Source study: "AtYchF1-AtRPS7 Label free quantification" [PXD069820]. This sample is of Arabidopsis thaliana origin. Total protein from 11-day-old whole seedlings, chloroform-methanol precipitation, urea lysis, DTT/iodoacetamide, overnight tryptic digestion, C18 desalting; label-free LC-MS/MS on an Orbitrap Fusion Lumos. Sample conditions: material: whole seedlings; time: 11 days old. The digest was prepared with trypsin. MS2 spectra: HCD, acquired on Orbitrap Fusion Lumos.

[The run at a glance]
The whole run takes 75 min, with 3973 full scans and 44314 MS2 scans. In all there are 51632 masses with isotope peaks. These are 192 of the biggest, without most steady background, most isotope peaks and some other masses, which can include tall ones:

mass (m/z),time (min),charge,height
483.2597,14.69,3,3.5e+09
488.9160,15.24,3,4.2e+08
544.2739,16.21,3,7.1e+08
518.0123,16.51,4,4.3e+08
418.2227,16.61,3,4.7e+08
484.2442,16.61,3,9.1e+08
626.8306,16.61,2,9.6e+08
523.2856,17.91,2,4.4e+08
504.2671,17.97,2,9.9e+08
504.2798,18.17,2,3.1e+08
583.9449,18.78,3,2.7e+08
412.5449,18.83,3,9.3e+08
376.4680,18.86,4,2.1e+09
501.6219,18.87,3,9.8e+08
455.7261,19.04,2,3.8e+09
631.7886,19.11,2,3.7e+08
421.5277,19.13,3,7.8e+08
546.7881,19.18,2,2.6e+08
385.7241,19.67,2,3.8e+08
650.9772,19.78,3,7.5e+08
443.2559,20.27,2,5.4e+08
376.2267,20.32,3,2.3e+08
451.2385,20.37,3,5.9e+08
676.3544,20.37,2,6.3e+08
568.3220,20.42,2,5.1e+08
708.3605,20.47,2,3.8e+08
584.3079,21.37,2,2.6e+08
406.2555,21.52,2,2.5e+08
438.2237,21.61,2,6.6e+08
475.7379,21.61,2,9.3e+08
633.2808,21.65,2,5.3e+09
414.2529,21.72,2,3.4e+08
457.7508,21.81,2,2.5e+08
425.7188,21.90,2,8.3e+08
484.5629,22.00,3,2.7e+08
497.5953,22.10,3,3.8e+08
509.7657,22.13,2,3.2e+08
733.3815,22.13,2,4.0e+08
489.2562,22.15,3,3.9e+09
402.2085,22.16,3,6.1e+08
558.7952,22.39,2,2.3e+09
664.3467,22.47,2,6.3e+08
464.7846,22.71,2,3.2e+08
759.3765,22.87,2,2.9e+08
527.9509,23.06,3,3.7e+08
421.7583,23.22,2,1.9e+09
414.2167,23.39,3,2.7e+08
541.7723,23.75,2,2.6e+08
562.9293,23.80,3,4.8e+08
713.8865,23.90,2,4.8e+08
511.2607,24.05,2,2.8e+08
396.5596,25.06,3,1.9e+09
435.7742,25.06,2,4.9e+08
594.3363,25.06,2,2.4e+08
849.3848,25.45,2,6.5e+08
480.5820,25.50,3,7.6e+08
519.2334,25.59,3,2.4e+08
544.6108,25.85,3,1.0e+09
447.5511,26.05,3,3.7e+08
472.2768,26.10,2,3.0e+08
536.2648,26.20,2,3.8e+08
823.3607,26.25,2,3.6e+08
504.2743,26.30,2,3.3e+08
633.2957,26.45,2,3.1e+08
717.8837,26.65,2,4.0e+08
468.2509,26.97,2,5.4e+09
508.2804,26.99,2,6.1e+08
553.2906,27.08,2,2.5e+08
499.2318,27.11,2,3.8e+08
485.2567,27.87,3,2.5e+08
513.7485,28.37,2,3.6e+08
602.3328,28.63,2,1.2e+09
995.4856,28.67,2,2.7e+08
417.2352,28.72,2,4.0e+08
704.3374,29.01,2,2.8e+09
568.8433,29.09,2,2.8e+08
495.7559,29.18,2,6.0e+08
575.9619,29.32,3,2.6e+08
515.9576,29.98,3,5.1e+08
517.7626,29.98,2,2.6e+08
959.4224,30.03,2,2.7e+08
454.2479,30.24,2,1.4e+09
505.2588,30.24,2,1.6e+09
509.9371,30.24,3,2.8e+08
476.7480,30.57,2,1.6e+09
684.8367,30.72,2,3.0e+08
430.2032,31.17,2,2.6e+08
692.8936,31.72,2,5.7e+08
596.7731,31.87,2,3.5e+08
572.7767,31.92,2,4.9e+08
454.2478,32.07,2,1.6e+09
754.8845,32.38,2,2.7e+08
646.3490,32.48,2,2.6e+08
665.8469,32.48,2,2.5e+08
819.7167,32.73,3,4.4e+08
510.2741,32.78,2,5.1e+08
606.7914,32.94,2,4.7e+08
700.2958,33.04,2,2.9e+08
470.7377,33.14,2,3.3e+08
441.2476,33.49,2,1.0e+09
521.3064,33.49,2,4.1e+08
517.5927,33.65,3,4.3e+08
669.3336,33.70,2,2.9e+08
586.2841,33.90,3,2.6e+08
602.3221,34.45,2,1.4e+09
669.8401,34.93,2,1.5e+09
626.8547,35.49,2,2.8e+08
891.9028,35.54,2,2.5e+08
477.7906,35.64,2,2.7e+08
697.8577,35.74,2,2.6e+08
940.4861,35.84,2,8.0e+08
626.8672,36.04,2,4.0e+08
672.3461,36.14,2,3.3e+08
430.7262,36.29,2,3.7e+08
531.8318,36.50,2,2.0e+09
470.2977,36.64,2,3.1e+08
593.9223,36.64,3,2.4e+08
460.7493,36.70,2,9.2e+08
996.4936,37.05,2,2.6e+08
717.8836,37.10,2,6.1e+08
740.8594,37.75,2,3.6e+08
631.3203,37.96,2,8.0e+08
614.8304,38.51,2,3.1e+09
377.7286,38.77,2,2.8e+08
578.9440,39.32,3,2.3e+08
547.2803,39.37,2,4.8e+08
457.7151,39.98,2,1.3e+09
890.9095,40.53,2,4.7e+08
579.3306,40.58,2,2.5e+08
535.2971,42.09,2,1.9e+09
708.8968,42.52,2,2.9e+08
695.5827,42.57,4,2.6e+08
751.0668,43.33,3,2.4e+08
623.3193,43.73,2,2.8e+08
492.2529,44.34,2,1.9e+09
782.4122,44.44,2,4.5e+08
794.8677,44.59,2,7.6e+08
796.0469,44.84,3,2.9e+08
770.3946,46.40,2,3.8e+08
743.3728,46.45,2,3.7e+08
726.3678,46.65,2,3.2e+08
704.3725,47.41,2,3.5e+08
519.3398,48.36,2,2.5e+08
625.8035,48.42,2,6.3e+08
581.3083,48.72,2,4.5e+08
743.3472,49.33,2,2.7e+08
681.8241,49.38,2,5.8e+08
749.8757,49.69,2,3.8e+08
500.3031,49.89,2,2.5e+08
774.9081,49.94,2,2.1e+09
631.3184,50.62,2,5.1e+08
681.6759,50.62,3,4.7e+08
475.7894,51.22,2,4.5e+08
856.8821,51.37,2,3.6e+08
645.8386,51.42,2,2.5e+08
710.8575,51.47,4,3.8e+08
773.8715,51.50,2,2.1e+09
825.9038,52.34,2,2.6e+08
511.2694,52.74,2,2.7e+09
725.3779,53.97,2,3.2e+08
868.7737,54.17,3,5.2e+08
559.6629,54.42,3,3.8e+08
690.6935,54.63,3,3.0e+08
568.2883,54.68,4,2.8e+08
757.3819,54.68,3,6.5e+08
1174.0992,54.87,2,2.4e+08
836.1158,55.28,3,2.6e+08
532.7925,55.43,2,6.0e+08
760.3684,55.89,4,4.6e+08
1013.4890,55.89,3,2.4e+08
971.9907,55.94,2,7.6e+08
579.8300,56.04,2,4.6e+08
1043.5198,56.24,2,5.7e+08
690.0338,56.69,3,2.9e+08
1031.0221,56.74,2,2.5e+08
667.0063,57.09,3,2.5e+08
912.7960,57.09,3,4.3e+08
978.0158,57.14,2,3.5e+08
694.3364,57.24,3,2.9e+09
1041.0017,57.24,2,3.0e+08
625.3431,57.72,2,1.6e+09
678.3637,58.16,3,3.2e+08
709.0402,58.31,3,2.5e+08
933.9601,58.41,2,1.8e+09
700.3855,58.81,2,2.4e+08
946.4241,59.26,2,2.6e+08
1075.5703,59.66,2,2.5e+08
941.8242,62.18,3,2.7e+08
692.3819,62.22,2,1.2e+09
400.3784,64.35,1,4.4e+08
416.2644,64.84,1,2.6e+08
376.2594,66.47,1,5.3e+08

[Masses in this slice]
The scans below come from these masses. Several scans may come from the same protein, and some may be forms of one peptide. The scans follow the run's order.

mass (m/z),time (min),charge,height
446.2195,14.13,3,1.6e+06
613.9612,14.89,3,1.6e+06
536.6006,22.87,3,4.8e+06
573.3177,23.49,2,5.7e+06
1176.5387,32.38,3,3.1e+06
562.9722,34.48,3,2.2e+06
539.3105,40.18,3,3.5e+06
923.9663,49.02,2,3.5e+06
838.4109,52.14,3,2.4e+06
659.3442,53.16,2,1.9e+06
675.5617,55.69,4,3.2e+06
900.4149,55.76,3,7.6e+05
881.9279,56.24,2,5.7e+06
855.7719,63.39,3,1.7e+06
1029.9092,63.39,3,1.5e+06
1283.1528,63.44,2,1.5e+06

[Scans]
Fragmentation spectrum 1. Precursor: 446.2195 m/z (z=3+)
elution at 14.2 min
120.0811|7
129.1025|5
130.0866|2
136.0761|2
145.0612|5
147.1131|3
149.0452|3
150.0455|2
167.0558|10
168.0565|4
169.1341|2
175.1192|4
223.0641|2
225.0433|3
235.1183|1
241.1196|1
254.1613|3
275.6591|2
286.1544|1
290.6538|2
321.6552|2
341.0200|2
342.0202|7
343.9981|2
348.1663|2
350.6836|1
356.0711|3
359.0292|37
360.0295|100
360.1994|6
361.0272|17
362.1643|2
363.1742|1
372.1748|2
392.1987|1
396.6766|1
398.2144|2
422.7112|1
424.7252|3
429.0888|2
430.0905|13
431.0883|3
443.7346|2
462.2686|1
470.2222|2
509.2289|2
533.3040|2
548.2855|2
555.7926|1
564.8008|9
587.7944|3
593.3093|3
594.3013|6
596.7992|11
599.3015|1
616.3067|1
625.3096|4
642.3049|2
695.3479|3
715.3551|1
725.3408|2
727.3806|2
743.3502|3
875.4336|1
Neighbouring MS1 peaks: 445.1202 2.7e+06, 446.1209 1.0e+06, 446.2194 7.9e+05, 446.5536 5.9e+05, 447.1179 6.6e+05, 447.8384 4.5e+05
Fragment annotation: y1 = 175.1192, y3 = 360.1994, y5 = 594.3013, y6 = 695.3479, y8++ = 470.2222, y10++ = 596.7992, y11++ = 625.3096, b2 = 145.0612, b4 = 398.2144, b6 = 642.3049, b6++ = 321.6552, b7 = 743.3502, b7++ = 372.1748, y2-NH3 = 286.1544, y8-CH4SO = 875.4336, y10-CH4SO++ = 564.8008, y10-H2O++ = 587.7944, y11-CH4SO++ = 593.3093, y11-H2O++ = 616.3067, b7-H2O = 725.3408, b7-H2O++ = 363.1742, b10-NH3++ = 509.2289, a7 = 715.3551, int. PRPM[Oxidation]T = 599.3015, imm. F = 120.0811
Candidate: SGPRPM[Oxidation]TFSGQR
Assignment confidence: 99%

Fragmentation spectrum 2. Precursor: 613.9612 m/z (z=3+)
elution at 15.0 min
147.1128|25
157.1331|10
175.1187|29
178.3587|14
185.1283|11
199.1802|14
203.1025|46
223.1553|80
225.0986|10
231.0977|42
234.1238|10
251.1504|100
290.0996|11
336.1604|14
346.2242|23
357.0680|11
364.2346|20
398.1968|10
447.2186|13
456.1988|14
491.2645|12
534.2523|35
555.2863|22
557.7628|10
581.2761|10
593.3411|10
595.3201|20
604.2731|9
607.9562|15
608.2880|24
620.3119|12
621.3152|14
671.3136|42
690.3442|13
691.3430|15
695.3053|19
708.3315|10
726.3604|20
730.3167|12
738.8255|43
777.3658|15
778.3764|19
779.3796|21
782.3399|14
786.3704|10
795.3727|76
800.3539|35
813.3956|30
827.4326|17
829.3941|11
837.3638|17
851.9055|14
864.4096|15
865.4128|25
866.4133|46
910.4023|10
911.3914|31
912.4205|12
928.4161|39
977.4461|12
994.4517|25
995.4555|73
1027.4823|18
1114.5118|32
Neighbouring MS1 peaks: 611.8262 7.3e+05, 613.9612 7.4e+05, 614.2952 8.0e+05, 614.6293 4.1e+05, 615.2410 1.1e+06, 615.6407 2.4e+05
Fragment annotation: y1 = 147.1128, y4 = 447.2186, y5 = 534.2523, y6 = 671.3136, y6++ = 336.1604, y7 = 800.3539, y8 = 928.4161, y9 = 1027.4823, y10 = 1114.5118, y10++ = 557.7628, y13++ = 695.3053, y14++ = 738.8255, y15++ = 795.3727, y16++ = 851.9055, b2 = 251.1504, b3 = 364.2346, b6 = 595.3201, b7 = 726.3604, b8 = 813.3956, y7-H2O = 782.3399, y8-H2O = 910.4023, y8-NH3 = 911.3914, y8-NH3++ = 456.1988, y14-NH3++ = 730.3167, y15-H2O++ = 786.3704, b3-H2O = 346.2242, b8-H2O++ = 398.1968, a2 = 223.1553, precursor-H2O+++ = 607.9562, precursor-NH3+++ = 608.2880, int. HS = 225.0986
Candidate: HLISSGMSVQEHSGNEK
Assignment confidence: 99%

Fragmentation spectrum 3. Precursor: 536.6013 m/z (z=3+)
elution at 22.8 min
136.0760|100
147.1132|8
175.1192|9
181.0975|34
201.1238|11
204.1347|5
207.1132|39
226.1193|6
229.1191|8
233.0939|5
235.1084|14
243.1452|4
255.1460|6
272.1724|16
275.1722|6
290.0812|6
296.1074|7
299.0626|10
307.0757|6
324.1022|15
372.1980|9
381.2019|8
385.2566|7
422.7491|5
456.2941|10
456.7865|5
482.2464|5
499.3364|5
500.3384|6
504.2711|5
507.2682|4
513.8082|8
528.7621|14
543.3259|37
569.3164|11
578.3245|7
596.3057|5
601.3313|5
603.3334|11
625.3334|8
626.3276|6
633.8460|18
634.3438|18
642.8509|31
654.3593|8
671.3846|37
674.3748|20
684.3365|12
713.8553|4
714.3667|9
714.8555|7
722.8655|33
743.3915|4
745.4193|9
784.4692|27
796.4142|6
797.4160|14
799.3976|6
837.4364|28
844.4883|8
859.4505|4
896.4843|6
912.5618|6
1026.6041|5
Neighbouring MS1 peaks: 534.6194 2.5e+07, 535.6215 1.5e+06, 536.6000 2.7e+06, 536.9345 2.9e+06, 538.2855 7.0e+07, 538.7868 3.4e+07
Fragment annotation: y1 = 175.1192, y2 = 272.1724, y3 = 385.2566, y4 = 456.2941, y5 = 543.3259, y6 = 671.3846, y7 = 784.4692, y8 = 912.5618, y8++ = 456.7865, y9 = 1026.6041, y9++ = 513.8082, y10++ = 578.3245, y11++ = 642.8509, y12++ = 722.8655, y12+++ = 482.2464, b2 = 324.1022, y2-NH3 = 255.1460, y6-NH3 = 654.3593, y11-H2O++ = 633.8460, y12-H2O++ = 713.8553, a2 = 296.1074, int. NK = 243.1452, int. C[Carbamidomethyl]E = 290.0812, imm. Y = 136.0760, y11-H2O++ iso1 = 634.3438
Candidate: YC[Carbamidomethyl]EENKLQSALPR
Assignment confidence: 99%

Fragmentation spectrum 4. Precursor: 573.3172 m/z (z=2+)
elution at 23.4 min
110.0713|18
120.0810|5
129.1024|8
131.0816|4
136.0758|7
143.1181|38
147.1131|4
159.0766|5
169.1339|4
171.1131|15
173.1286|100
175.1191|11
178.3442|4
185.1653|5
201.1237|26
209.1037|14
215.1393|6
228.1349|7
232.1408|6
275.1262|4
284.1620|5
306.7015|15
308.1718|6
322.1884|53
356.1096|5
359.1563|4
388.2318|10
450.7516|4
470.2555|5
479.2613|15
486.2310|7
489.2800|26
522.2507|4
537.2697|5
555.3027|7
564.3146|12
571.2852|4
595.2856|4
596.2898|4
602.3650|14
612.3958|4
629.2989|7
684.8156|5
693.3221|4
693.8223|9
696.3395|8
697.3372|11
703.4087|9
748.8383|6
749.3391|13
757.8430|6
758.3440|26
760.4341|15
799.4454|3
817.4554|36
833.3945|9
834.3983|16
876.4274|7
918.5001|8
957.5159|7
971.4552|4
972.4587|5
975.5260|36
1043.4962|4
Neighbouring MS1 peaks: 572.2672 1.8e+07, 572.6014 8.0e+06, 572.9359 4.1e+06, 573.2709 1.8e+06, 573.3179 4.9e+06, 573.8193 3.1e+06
Fragment annotation: y1 = 175.1191, y8 = 817.4554, y9 = 918.5001, y10 = 975.5260, b2 = 171.1131, b3 = 228.1349, y8-H2O = 799.4454, y9-H2O++ = 450.7516, y10-H2O = 957.5159, y10-H2O++ = 479.2613, a2 = 143.1181, precursor-H2O++ = 564.3146
Candidate: VAGTSAKASTPR
Assignment confidence: 75%

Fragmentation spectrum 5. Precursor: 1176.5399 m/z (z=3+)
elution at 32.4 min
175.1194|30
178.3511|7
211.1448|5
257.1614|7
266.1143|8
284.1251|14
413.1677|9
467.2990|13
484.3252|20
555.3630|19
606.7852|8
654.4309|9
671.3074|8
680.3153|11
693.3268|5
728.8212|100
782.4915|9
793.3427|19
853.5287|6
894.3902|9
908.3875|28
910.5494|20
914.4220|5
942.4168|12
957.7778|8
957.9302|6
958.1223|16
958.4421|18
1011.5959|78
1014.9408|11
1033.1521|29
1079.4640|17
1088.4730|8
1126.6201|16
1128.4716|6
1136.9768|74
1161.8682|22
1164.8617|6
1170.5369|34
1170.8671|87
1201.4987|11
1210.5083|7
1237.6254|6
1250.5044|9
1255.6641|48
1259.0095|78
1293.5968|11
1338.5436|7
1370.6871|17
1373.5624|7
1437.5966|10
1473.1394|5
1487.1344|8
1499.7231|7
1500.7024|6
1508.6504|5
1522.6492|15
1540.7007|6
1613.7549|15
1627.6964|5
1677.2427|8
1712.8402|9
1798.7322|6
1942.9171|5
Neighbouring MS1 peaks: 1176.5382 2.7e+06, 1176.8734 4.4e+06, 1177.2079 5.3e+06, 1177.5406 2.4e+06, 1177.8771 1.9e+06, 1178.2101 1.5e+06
Fragment annotation: y1 = 175.1194, y4 = 484.3252, y5 = 555.3630, y6 = 654.4309, y7 = 782.4915, y8 = 853.5287, y9 = 910.5494, y10 = 1011.5959, y11 = 1126.6201, y12 = 1255.6641, y13 = 1370.6871, y14 = 1499.7231, y16 = 1712.8402, y18 = 1942.9171, y23++ = 1293.5968, y26++ = 1500.7024, b8 = 942.4168, b10++ = 606.7852, b11++ = 671.3074, b12++ = 728.8212, b13++ = 793.3427, b15++ = 908.3875, b16++ = 957.9302, b17++ = 1014.9408, b18++ = 1079.4640, b19++ = 1136.9768, b20++ = 1201.4987, b21++ = 1259.0095, b24++ = 1373.5624, b25++ = 1437.5966, b26++ = 1487.1344, b27++ = 1522.6492, b30++ = 1677.2427, y2-NH3 = 257.1614, y4-NH3 = 467.2990, y27-NH3++ = 1540.7007, b3-H2O = 284.1251, b4-H2O = 413.1677, b15-NH3 = 1798.7322, b19-NH3++ = 1128.4716, b21-NH3++ = 1250.5044, a8 = 914.4220, precursor-H2O+++ = 1170.5369, precursor-NH3+++ = 1170.8671, int. PI = 211.1448
Candidate: [Acetyl]-ASTEPERENREDETEVNEDEDTGAQVAPIVR
Assignment confidence: 99%

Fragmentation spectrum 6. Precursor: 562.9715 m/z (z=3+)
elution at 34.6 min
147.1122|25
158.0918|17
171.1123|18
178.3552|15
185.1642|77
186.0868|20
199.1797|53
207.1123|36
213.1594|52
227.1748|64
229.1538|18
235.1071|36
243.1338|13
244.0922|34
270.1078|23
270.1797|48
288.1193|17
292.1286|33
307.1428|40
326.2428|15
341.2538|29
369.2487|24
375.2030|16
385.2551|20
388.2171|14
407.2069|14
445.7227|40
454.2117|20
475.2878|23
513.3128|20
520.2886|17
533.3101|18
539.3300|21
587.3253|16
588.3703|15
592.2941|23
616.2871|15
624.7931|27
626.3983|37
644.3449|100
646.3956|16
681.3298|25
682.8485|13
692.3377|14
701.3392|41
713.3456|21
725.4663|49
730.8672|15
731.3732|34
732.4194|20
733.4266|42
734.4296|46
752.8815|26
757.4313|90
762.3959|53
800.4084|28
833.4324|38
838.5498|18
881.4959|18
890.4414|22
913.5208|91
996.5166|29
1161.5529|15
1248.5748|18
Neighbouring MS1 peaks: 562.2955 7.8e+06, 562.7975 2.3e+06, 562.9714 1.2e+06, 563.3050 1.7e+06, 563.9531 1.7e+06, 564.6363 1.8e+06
Fragment annotation: y1 = 147.1122, y2 = 307.1428, y6 = 701.3392, y7 = 800.4084, y12 = 1248.5748, y12++ = 624.7931, y13++ = 681.3298, y14++ = 730.8672, b2 = 227.1748, b3 = 326.2428, a2 = 199.1797, int. VLG = 270.1797
Candidate: ILVLGGNGYVGSHIC[Carbamidomethyl]K
Assignment confidence: 90%
Probably co-isolated: ASEIVLQPIR, charge 2, m/z 563.34; its peaks: b3 = 288.1193, y3 = 385.2551, y4 = 513.3128, y5 = 626.3983, y6 = 725.4663, y7 = 838.5498

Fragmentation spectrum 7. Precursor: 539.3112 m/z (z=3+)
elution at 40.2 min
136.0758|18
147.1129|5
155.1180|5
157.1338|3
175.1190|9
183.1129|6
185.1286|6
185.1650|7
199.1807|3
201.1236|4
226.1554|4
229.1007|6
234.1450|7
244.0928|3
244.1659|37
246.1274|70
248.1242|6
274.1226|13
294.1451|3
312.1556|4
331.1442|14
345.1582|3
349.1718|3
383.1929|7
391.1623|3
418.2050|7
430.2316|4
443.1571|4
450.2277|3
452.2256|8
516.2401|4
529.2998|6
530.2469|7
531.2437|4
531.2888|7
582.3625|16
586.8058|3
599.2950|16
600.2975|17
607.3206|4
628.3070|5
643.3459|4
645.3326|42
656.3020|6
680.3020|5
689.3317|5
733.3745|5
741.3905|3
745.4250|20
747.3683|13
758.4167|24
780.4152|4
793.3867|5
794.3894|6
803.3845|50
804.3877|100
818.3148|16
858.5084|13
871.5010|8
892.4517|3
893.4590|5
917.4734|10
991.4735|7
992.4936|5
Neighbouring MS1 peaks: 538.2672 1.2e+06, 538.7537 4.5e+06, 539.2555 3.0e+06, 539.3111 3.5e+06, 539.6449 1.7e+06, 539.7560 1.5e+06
Fragment annotation: y1 = 175.1190, y3 = 418.2050, y4 = 531.2888, y5 = 645.3326, y6 = 758.4167, y7 = 871.5010, b6 = 582.3625, b7 = 745.4250, b8 = 858.5084, y5-NH3 = 628.3070, y6-NH3 = 741.3905, imm. Y = 136.0758
Candidate: SAKPVVYLINLNER
Assignment confidence: 99%

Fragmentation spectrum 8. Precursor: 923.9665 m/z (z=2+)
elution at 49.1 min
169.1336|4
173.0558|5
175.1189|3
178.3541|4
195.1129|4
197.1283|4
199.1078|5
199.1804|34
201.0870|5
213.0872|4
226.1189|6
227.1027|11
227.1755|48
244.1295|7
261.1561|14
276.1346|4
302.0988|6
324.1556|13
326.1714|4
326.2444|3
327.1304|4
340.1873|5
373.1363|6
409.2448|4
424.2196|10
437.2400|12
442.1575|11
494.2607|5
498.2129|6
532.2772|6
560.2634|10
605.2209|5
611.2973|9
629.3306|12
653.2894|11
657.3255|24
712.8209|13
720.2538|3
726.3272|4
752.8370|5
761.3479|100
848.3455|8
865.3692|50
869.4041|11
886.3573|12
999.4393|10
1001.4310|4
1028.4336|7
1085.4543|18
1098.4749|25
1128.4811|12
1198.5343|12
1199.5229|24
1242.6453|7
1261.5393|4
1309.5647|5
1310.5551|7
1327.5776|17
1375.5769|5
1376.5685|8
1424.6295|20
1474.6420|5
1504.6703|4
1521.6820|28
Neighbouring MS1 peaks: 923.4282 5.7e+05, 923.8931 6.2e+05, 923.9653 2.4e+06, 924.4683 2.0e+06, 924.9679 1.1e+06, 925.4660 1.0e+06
Fragment annotation: y2 = 261.1561, y3 = 424.2196, y5 = 653.2894, y7 = 865.3692, y8 = 1028.4336, y9 = 1085.4543, y10 = 1198.5343, y11 = 1327.5776, y12 = 1424.6295, y12++ = 712.8209, y13 = 1521.6820, y13++ = 761.3479, b2 = 227.1755, b3 = 326.2444, y2-NH3 = 244.1295, y7-NH3 = 848.3455, y11-H2O = 1309.5647, y11-NH3 = 1310.5551, y13-NH3 = 1504.6703, y13-NH3++ = 752.8370, a2 = 199.1804, int. VP-CO = 169.1336, int. PP = 195.1129, int. VP = 197.1283, int. PE-CO = 199.1078, int. PD = 213.0872, int. PE = 227.1027, int. PPE = 324.1556, int. PDN = 327.1304, int. PEL = 340.1873, int. PPEL = 437.2400, int. PDND = 442.1575, int. PPELG = 494.2607, int. PDNDY = 605.2209, int. PPELGY = 657.3255
Candidate: IIVPPELGYPDNDYNK
Assignment confidence: 99%

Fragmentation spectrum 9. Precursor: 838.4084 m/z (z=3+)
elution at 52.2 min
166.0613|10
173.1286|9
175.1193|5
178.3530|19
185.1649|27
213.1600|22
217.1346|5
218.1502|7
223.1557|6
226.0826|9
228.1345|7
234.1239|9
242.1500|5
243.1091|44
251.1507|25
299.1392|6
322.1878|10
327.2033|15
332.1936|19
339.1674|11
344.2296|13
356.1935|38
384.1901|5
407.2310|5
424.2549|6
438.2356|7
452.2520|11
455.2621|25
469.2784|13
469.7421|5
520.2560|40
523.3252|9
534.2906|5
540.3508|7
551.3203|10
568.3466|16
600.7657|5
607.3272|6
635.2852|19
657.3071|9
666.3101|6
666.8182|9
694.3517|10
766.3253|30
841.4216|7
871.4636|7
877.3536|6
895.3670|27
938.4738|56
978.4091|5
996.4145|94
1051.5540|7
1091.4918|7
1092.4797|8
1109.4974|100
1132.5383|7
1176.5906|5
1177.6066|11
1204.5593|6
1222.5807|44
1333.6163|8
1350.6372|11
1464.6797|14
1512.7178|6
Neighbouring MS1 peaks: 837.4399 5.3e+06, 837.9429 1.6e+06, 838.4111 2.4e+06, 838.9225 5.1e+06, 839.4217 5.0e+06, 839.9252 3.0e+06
Fragment annotation: y1 = 175.1193, y6 = 694.3517, y7 = 841.4216, y8 = 938.4738, y8++ = 469.7421, y9 = 1051.5540, y14 = 1512.7178, b2 = 251.1507, b3 = 322.1878, b12++ = 666.3101, y6-NH3++ = 339.1674, b12-H2O++ = 657.3071, a2 = 223.1557
Candidate: IHAWVQEHGGDTMIPFSGVFER
Assignment confidence: 90%
Probably co-isolated: VLNQLLTEMDGMNAK, charge 2, m/z 838.92; its peaks: b2 = 213.1600, y2 = 218.1502, b3 = 327.2033, y3 = 332.1936, b4 = 455.2621, y5 = 520.2560, b5 = 568.3466, y6 = 635.2852, y7 = 766.3253, y8 = 895.3670, y9 = 996.4145, y10 = 1109.4974, y11 = 1222.5807, y12 = 1350.6372, y13 = 1464.6797

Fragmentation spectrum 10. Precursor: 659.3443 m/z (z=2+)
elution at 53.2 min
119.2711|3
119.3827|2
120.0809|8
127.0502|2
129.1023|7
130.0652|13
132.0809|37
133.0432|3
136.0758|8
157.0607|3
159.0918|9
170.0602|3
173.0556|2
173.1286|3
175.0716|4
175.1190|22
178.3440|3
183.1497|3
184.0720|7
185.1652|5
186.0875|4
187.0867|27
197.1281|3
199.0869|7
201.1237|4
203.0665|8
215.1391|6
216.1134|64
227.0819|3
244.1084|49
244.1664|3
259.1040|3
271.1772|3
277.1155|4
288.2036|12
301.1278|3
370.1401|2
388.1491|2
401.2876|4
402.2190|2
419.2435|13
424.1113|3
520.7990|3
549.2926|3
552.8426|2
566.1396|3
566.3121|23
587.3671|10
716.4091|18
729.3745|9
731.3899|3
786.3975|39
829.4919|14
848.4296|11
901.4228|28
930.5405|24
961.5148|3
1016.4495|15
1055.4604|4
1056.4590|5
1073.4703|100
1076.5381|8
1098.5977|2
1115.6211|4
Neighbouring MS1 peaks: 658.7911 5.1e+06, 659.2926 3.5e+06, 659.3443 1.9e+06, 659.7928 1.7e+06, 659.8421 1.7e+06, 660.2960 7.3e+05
Fragment annotation: y1 = 175.1190, y2 = 288.2036, y3 = 401.2876, y4 = 587.3671, y5 = 716.4091, y6 = 829.4919, y7 = 930.5405, y9 = 1115.6211, b2 = 203.0665, b4 = 388.1491, y2-NH3 = 271.1772, y8-H2O++ = 520.7990, y9-NH3 = 1098.5977, b4-H2O = 370.1401, a2 = 175.0716, imm. W = 159.0918
Candidate: SDGQTIEWLLR
Assignment confidence: 99%
Probably co-isolated: GWGDDGYFMIR, charge 2, m/z 658.79; its peaks: b2 = 244.1084, b3 = 301.1278, y3 = 419.2435, y4 = 566.3121, y5 = 729.3745, y6 = 786.3975, y7 = 901.4228, y8 = 1016.4495, y9 = 1073.4703

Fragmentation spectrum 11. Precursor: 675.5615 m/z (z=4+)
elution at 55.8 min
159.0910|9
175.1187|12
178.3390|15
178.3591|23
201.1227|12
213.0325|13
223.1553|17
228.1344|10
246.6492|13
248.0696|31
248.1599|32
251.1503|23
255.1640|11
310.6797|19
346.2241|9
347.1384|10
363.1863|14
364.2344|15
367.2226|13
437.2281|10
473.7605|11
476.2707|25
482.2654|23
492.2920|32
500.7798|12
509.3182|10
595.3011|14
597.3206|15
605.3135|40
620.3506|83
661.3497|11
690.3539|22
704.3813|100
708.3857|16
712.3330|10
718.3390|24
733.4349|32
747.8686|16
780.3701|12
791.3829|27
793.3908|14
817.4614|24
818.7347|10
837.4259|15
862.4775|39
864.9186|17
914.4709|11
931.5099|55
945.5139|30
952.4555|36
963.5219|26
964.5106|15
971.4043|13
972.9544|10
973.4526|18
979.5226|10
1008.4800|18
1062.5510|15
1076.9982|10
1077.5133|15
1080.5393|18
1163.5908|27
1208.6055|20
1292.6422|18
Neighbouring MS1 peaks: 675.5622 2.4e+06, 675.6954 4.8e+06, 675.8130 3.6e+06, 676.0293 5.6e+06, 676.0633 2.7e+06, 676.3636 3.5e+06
Fragment annotation: y1 = 175.1187, y4 = 595.3011, y5 = 708.3857, y6 = 837.4259, y7 = 952.4555, y8 = 1080.5393, y9++ = 597.3206, y11++ = 690.3539, y12++ = 747.8686, y13++ = 791.3829, y14++ = 864.9186, y16++ = 972.9544, y17++ = 1008.4800, y18++ = 1076.9982, y18+++ = 718.3390, y19+++ = 780.3701, b2 = 248.0696, b8 = 971.4043, y8-H2O = 1062.5510, int. LWH = 437.2281, imm. W = 159.0910, y16++ iso1 = 973.4526
Candidate: SC[Carbamidomethyl]LWHATDFSDGELKDELFC[Carbamidomethyl]IR
Assignment confidence: 99%
Probably co-isolated: HILQQLETMNIVELDTK, charge 3, m/z 675.70; its peaks: y2 = 248.1599, b2 = 251.1503, y3 = 363.1863, b3 = 364.2344, y4 = 476.2707, b4 = 492.2920, y5 = 605.3135, b5 = 620.3506, y6 = 704.3813, b6 = 733.4349, y7 = 817.4614, b7 = 862.4775, y8 = 931.5099, b8 = 963.5219, y10 = 1163.5908, b10 = 1208.6055, y11 = 1292.6422

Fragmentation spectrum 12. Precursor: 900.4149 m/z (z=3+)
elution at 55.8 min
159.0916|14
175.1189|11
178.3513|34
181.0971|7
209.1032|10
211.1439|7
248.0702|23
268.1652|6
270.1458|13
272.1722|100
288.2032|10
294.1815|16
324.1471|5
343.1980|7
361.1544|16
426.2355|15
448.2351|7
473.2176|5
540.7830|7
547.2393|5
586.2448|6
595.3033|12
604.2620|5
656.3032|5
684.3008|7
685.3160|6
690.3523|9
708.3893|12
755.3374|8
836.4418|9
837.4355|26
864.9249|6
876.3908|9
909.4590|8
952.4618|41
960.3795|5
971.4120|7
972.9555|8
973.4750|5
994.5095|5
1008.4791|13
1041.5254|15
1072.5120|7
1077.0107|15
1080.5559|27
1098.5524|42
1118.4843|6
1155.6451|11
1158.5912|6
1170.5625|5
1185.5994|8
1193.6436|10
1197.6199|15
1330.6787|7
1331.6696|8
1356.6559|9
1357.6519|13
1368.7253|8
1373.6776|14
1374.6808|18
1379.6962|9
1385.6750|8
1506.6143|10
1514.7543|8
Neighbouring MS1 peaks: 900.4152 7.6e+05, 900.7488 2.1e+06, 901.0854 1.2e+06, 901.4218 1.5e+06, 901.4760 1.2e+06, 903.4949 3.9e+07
The same neutral mass as scan 11, in a different charge state and at about the same time. Shared peaks include scan 11's y6, y7, y8, y11++, y14++, y16++, y17++ and y18++.
Fragment annotation: y1 = 175.1189, y2 = 288.2032, y3 = 448.2351, y4 = 595.3033, y5 = 708.3893, y6 = 837.4355, y7 = 952.4618, y8 = 1080.5559, y8++ = 540.7830, y9 = 1193.6436, y11 = 1379.6962, y11++ = 690.3523, y14++ = 864.9249, y16++ = 972.9555, y17++ = 1008.4791, y18++ = 1077.0107, b2 = 248.0702, b3 = 361.1544, b4 = 547.2393, b5 = 684.3008, b6 = 755.3374, b8 = 971.4120, b9 = 1118.4843, b13 = 1506.6143, a5 = 656.3032, imm. W = 159.0916
Candidate: SC[Carbamidomethyl]LWHATDFSDGELKDELFC[Carbamidomethyl]IR
Assignment confidence: 99%

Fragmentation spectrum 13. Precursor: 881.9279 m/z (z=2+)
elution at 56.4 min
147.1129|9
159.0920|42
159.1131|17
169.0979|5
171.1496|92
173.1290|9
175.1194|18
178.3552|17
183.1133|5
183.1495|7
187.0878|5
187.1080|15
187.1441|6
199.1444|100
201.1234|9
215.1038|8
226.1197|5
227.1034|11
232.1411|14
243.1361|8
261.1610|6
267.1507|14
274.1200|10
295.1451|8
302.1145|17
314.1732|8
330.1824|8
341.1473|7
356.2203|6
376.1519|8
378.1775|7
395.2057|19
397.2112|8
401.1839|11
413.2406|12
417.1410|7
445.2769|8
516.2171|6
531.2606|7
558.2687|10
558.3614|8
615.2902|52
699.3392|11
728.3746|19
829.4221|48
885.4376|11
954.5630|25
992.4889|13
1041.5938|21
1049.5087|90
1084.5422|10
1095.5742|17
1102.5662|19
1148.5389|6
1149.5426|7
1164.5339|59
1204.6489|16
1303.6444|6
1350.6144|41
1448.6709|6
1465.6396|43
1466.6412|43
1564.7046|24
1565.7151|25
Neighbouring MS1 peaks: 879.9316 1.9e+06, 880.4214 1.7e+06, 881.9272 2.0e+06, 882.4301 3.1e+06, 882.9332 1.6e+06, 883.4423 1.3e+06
Fragment annotation: y1 = 175.1194, y2 = 232.1411, y3 = 395.2057, y4 = 558.2687, y5 = 615.2902, y6 = 728.3746, y7 = 829.4221, y8 = 992.4889, y9 = 1049.5087, y10 = 1164.5339, y11 = 1350.6144, y12 = 1465.6396, y13 = 1564.7046, b2 = 199.1444, b4 = 413.2406, y3-NH3 = 378.1775, a2 = 171.1496, int. VD-CO = 187.1080, int. VD = 215.1038, int. DW-CO = 274.1200, int. DW = 302.1145, int. VVD = 314.1732, int. VDW = 401.1839, int. DWD = 417.1410, imm. W = 159.0920, y12 iso1 = 1466.6412, y13 iso1 = 1565.7151
Candidate: VVVDWDGYTIGYYGR
Assignment confidence: 99%

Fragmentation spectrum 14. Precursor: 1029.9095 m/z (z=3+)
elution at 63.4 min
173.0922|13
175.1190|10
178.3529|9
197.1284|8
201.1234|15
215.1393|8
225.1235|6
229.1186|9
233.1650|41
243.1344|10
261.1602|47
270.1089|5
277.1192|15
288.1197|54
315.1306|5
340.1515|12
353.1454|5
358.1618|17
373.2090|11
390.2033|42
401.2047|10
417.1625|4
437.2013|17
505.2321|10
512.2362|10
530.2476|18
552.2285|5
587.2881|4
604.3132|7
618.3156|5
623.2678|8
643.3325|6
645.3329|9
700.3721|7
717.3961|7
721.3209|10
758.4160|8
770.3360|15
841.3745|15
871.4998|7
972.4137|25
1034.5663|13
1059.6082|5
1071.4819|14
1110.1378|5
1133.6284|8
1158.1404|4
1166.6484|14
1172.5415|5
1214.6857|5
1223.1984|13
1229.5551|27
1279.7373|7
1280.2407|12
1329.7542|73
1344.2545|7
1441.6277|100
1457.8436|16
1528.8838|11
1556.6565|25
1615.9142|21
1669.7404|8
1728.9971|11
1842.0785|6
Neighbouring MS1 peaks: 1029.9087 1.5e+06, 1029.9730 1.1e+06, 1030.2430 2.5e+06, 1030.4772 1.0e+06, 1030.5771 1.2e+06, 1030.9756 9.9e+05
Against scan 7, the neutral mass is about 1471.79 Da heavier. The peaks in common include that scan's y1, y5, y6 and y7.
Fragment annotation: y1 = 175.1190, y5 = 645.3329, y6 = 758.4160, y7 = 871.4998, y8 = 1034.5663, y9 = 1133.6284, y11 = 1329.7542, y12 = 1457.8436, y13 = 1528.8838, y14 = 1615.9142, y15 = 1728.9971, y16 = 1842.0785, y20++ = 1166.6484, y21++ = 1223.1984, y22++ = 1279.7373, y23++ = 1344.2545, b2 = 173.0922, b3 = 288.1197, b4 = 401.2047, b5 = 530.2476, b6 = 643.3325, y10-H2O = 1214.6857, y20-NH3++ = 1158.1404, b3-H2O = 270.1089, b5-H2O = 512.2362, a4 = 373.2090, int. DIE-H2O = 340.1515, int. DIE = 358.1618, y22++ iso1 = 1280.2407
Candidate: TADIEILNTFQLLSAKPVVYLINLNER
Assignment confidence: 99%
Probably co-isolated: LFEIDPDGTVMAFADMMR, charge 2, m/z 1029.97; its peaks: b2 = 261.1602, b3 = 390.2033, y3 = 437.2013, y4 = 552.2285, b5 = 618.3156, y5 = 623.2678, y6 = 770.3360, y7 = 841.3745, y8 = 972.4137, y9 = 1071.4819, y11 = 1229.5551, y13 = 1441.6277, y14 = 1556.6565, y15 = 1669.7404

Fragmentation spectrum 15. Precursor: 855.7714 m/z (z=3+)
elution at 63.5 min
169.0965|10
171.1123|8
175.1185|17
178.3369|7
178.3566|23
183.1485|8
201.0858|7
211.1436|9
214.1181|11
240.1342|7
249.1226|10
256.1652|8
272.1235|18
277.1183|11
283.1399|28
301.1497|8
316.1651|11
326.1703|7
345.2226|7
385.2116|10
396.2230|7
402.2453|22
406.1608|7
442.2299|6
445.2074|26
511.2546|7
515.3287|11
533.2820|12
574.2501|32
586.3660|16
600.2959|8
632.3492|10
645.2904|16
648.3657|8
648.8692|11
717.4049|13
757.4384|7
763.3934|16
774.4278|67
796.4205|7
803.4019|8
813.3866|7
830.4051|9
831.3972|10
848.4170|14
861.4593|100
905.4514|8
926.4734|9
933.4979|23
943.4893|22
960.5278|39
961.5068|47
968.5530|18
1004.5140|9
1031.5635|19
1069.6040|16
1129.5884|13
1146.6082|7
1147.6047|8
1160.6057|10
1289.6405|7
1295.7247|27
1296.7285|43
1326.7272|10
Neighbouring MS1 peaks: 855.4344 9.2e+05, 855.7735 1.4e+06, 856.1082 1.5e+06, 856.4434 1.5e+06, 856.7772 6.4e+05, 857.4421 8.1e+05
Fragment annotation: y1 = 175.1185, y3 = 345.2226, y4 = 402.2453, y5 = 515.3287, y6 = 586.3660, y7 = 717.4049, y8 = 774.4278, y9 = 861.4593, y10 = 960.5278, y11 = 1031.5635, y12 = 1160.6057, y13 = 1289.6405, b2 = 249.1226, b8 = 848.4170, b11 = 1129.5884, b8-H2O = 830.4051, b9-H2O = 943.4893, int. PA = 169.0965, int. LG = 171.1123, int. IP-CO = 183.1485, int. EA = 201.0858, int. IP = 211.1436, int. FE = 277.1183, int. PAF = 316.1651, int. FEE = 406.1608, int. PAFE = 445.2074, int. PAFEE = 574.2501, int. PAFEEA = 645.2904
Candidate: FTLGSNEVIPAFEEAVSGMALGGIR
Assignment confidence: 99%

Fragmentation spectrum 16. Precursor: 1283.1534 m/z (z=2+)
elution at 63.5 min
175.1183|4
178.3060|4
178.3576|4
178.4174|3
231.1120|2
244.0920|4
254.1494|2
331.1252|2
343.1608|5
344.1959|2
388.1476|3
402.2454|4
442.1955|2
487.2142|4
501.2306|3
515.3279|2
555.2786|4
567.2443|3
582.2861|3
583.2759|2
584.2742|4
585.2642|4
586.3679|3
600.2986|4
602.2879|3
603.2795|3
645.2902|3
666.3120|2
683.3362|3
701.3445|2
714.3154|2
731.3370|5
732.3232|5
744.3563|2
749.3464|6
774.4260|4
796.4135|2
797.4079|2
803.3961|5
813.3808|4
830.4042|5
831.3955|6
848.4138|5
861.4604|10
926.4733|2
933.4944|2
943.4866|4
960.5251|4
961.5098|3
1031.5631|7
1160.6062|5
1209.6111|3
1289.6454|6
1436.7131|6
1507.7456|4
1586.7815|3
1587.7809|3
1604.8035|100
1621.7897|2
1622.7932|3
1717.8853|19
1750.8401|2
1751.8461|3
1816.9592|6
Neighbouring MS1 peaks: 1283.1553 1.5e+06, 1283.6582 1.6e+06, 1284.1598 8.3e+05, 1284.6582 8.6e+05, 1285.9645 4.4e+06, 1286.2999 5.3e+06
The same neutral mass as scan 15, in a different charge state and at about the same time. The peaks in common include that scan's y5, y6, y8, y9, y10, y11, y12 and y13.
Fragment annotation: y1 = 175.1183, y4 = 402.2454, y5 = 515.3279, y6 = 586.3679, y8 = 774.4260, y9 = 861.4604, y10 = 960.5251, y11 = 1031.5631, y12 = 1160.6062, y13 = 1289.6454, y14 = 1436.7131, y15 = 1507.7456, y16 = 1604.8035, y17 = 1717.8853, y18 = 1816.9592, y24++ = 1209.6111, b7 = 749.3464, b8 = 848.4138, y16-H2O = 1586.7815, b2-H2O = 231.1120, b3-H2O = 344.1959, b6-H2O = 602.2879, b6-NH3 = 603.2795, b7-H2O = 731.3370, b7-NH3 = 732.3232, b8-H2O = 830.4042, b9-H2O = 943.4866, int. NE = 244.0920, int. SNE = 331.1252, int. NEV = 343.1608, int. GSNE = 388.1476, int. PAFEEA = 645.2902, y16-H2O iso1 = 1587.7809
Candidate: FTLGSNEVIPAFEEAVSGMALGGIR
Assignment confidence: 99%

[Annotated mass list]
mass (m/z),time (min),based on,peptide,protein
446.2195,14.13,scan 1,SGPRPM[Oxidation]TFSGQR,FKBP19
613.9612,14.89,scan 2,HLISSGMSVQEHSGNEK,RANBP1C
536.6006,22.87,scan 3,YC[Carbamidomethyl]EENKLQSALPR,YchF1
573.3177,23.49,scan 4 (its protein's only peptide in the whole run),VAGTSAKASTPR (uncertain),"non-specific serine/threonine protein kinase (A0A654FKB1), if the peptide is right (rests on one peptide)"
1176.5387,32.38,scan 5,[Acetyl]-ASTEPERENREDETEVNEDEDTGAQVAPIVR,RANBP1C
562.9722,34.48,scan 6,ILVLGGNGYVGSHIC[Carbamidomethyl]K,NAD(P)-binding Rossmann-fold superfamily protein (Q949S7)
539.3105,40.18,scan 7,SAKPVVYLINLNER,YchF1
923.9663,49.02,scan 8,IIVPPELGYPDNDYNK,FKBP19
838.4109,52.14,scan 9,IHAWVQEHGGDTMIPFSGVFER,YchF1
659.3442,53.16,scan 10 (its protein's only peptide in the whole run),SDGQTIEWLLR,TCP21 (or a close relative) (rests on one peptide)
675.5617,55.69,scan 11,SC[Carbamidomethyl]LWHATDFSDGELKDELFC[Carbamidomethyl]IR,RANBP1C
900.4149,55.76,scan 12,SC[Carbamidomethyl]LWHATDFSDGELKDELFC[Carbamidomethyl]IR,RANBP1C
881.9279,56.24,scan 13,VVVDWDGYTIGYYGR,FKBP19
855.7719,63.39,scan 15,FTLGSNEVIPAFEEAVSGMALGGIR,FKBP19
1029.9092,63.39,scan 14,TADIEILNTFQLLSAKPVVYLINLNER,YchF1
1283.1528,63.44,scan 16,FTLGSNEVIPAFEEAVSGMALGGIR,FKBP19

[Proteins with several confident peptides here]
- Scans 1, 8, 13, 15 and 16: 4 peptides of Peptidyl-prolyl cis-trans isomerase FKBP19, chloroplastic (FKBP19, Q9LYR5). These scans cover residues 138-152, 175-199 and 201-228 of its 256 residues.
- Scans 2, 5, 11 and 12: 3 peptides of Ran-binding protein 1 homolog c (RANBP1C, P92985). These scans cover residues 2-32 and 100-138 of its 219 residues.
- Scans 3, 7, 9 and 14: 4 peptides of Obg-like ATPase 1 (YchF1, Q9SA73). These scans cover residues 208-234, 247-268 and 281-293 of its 394 residues.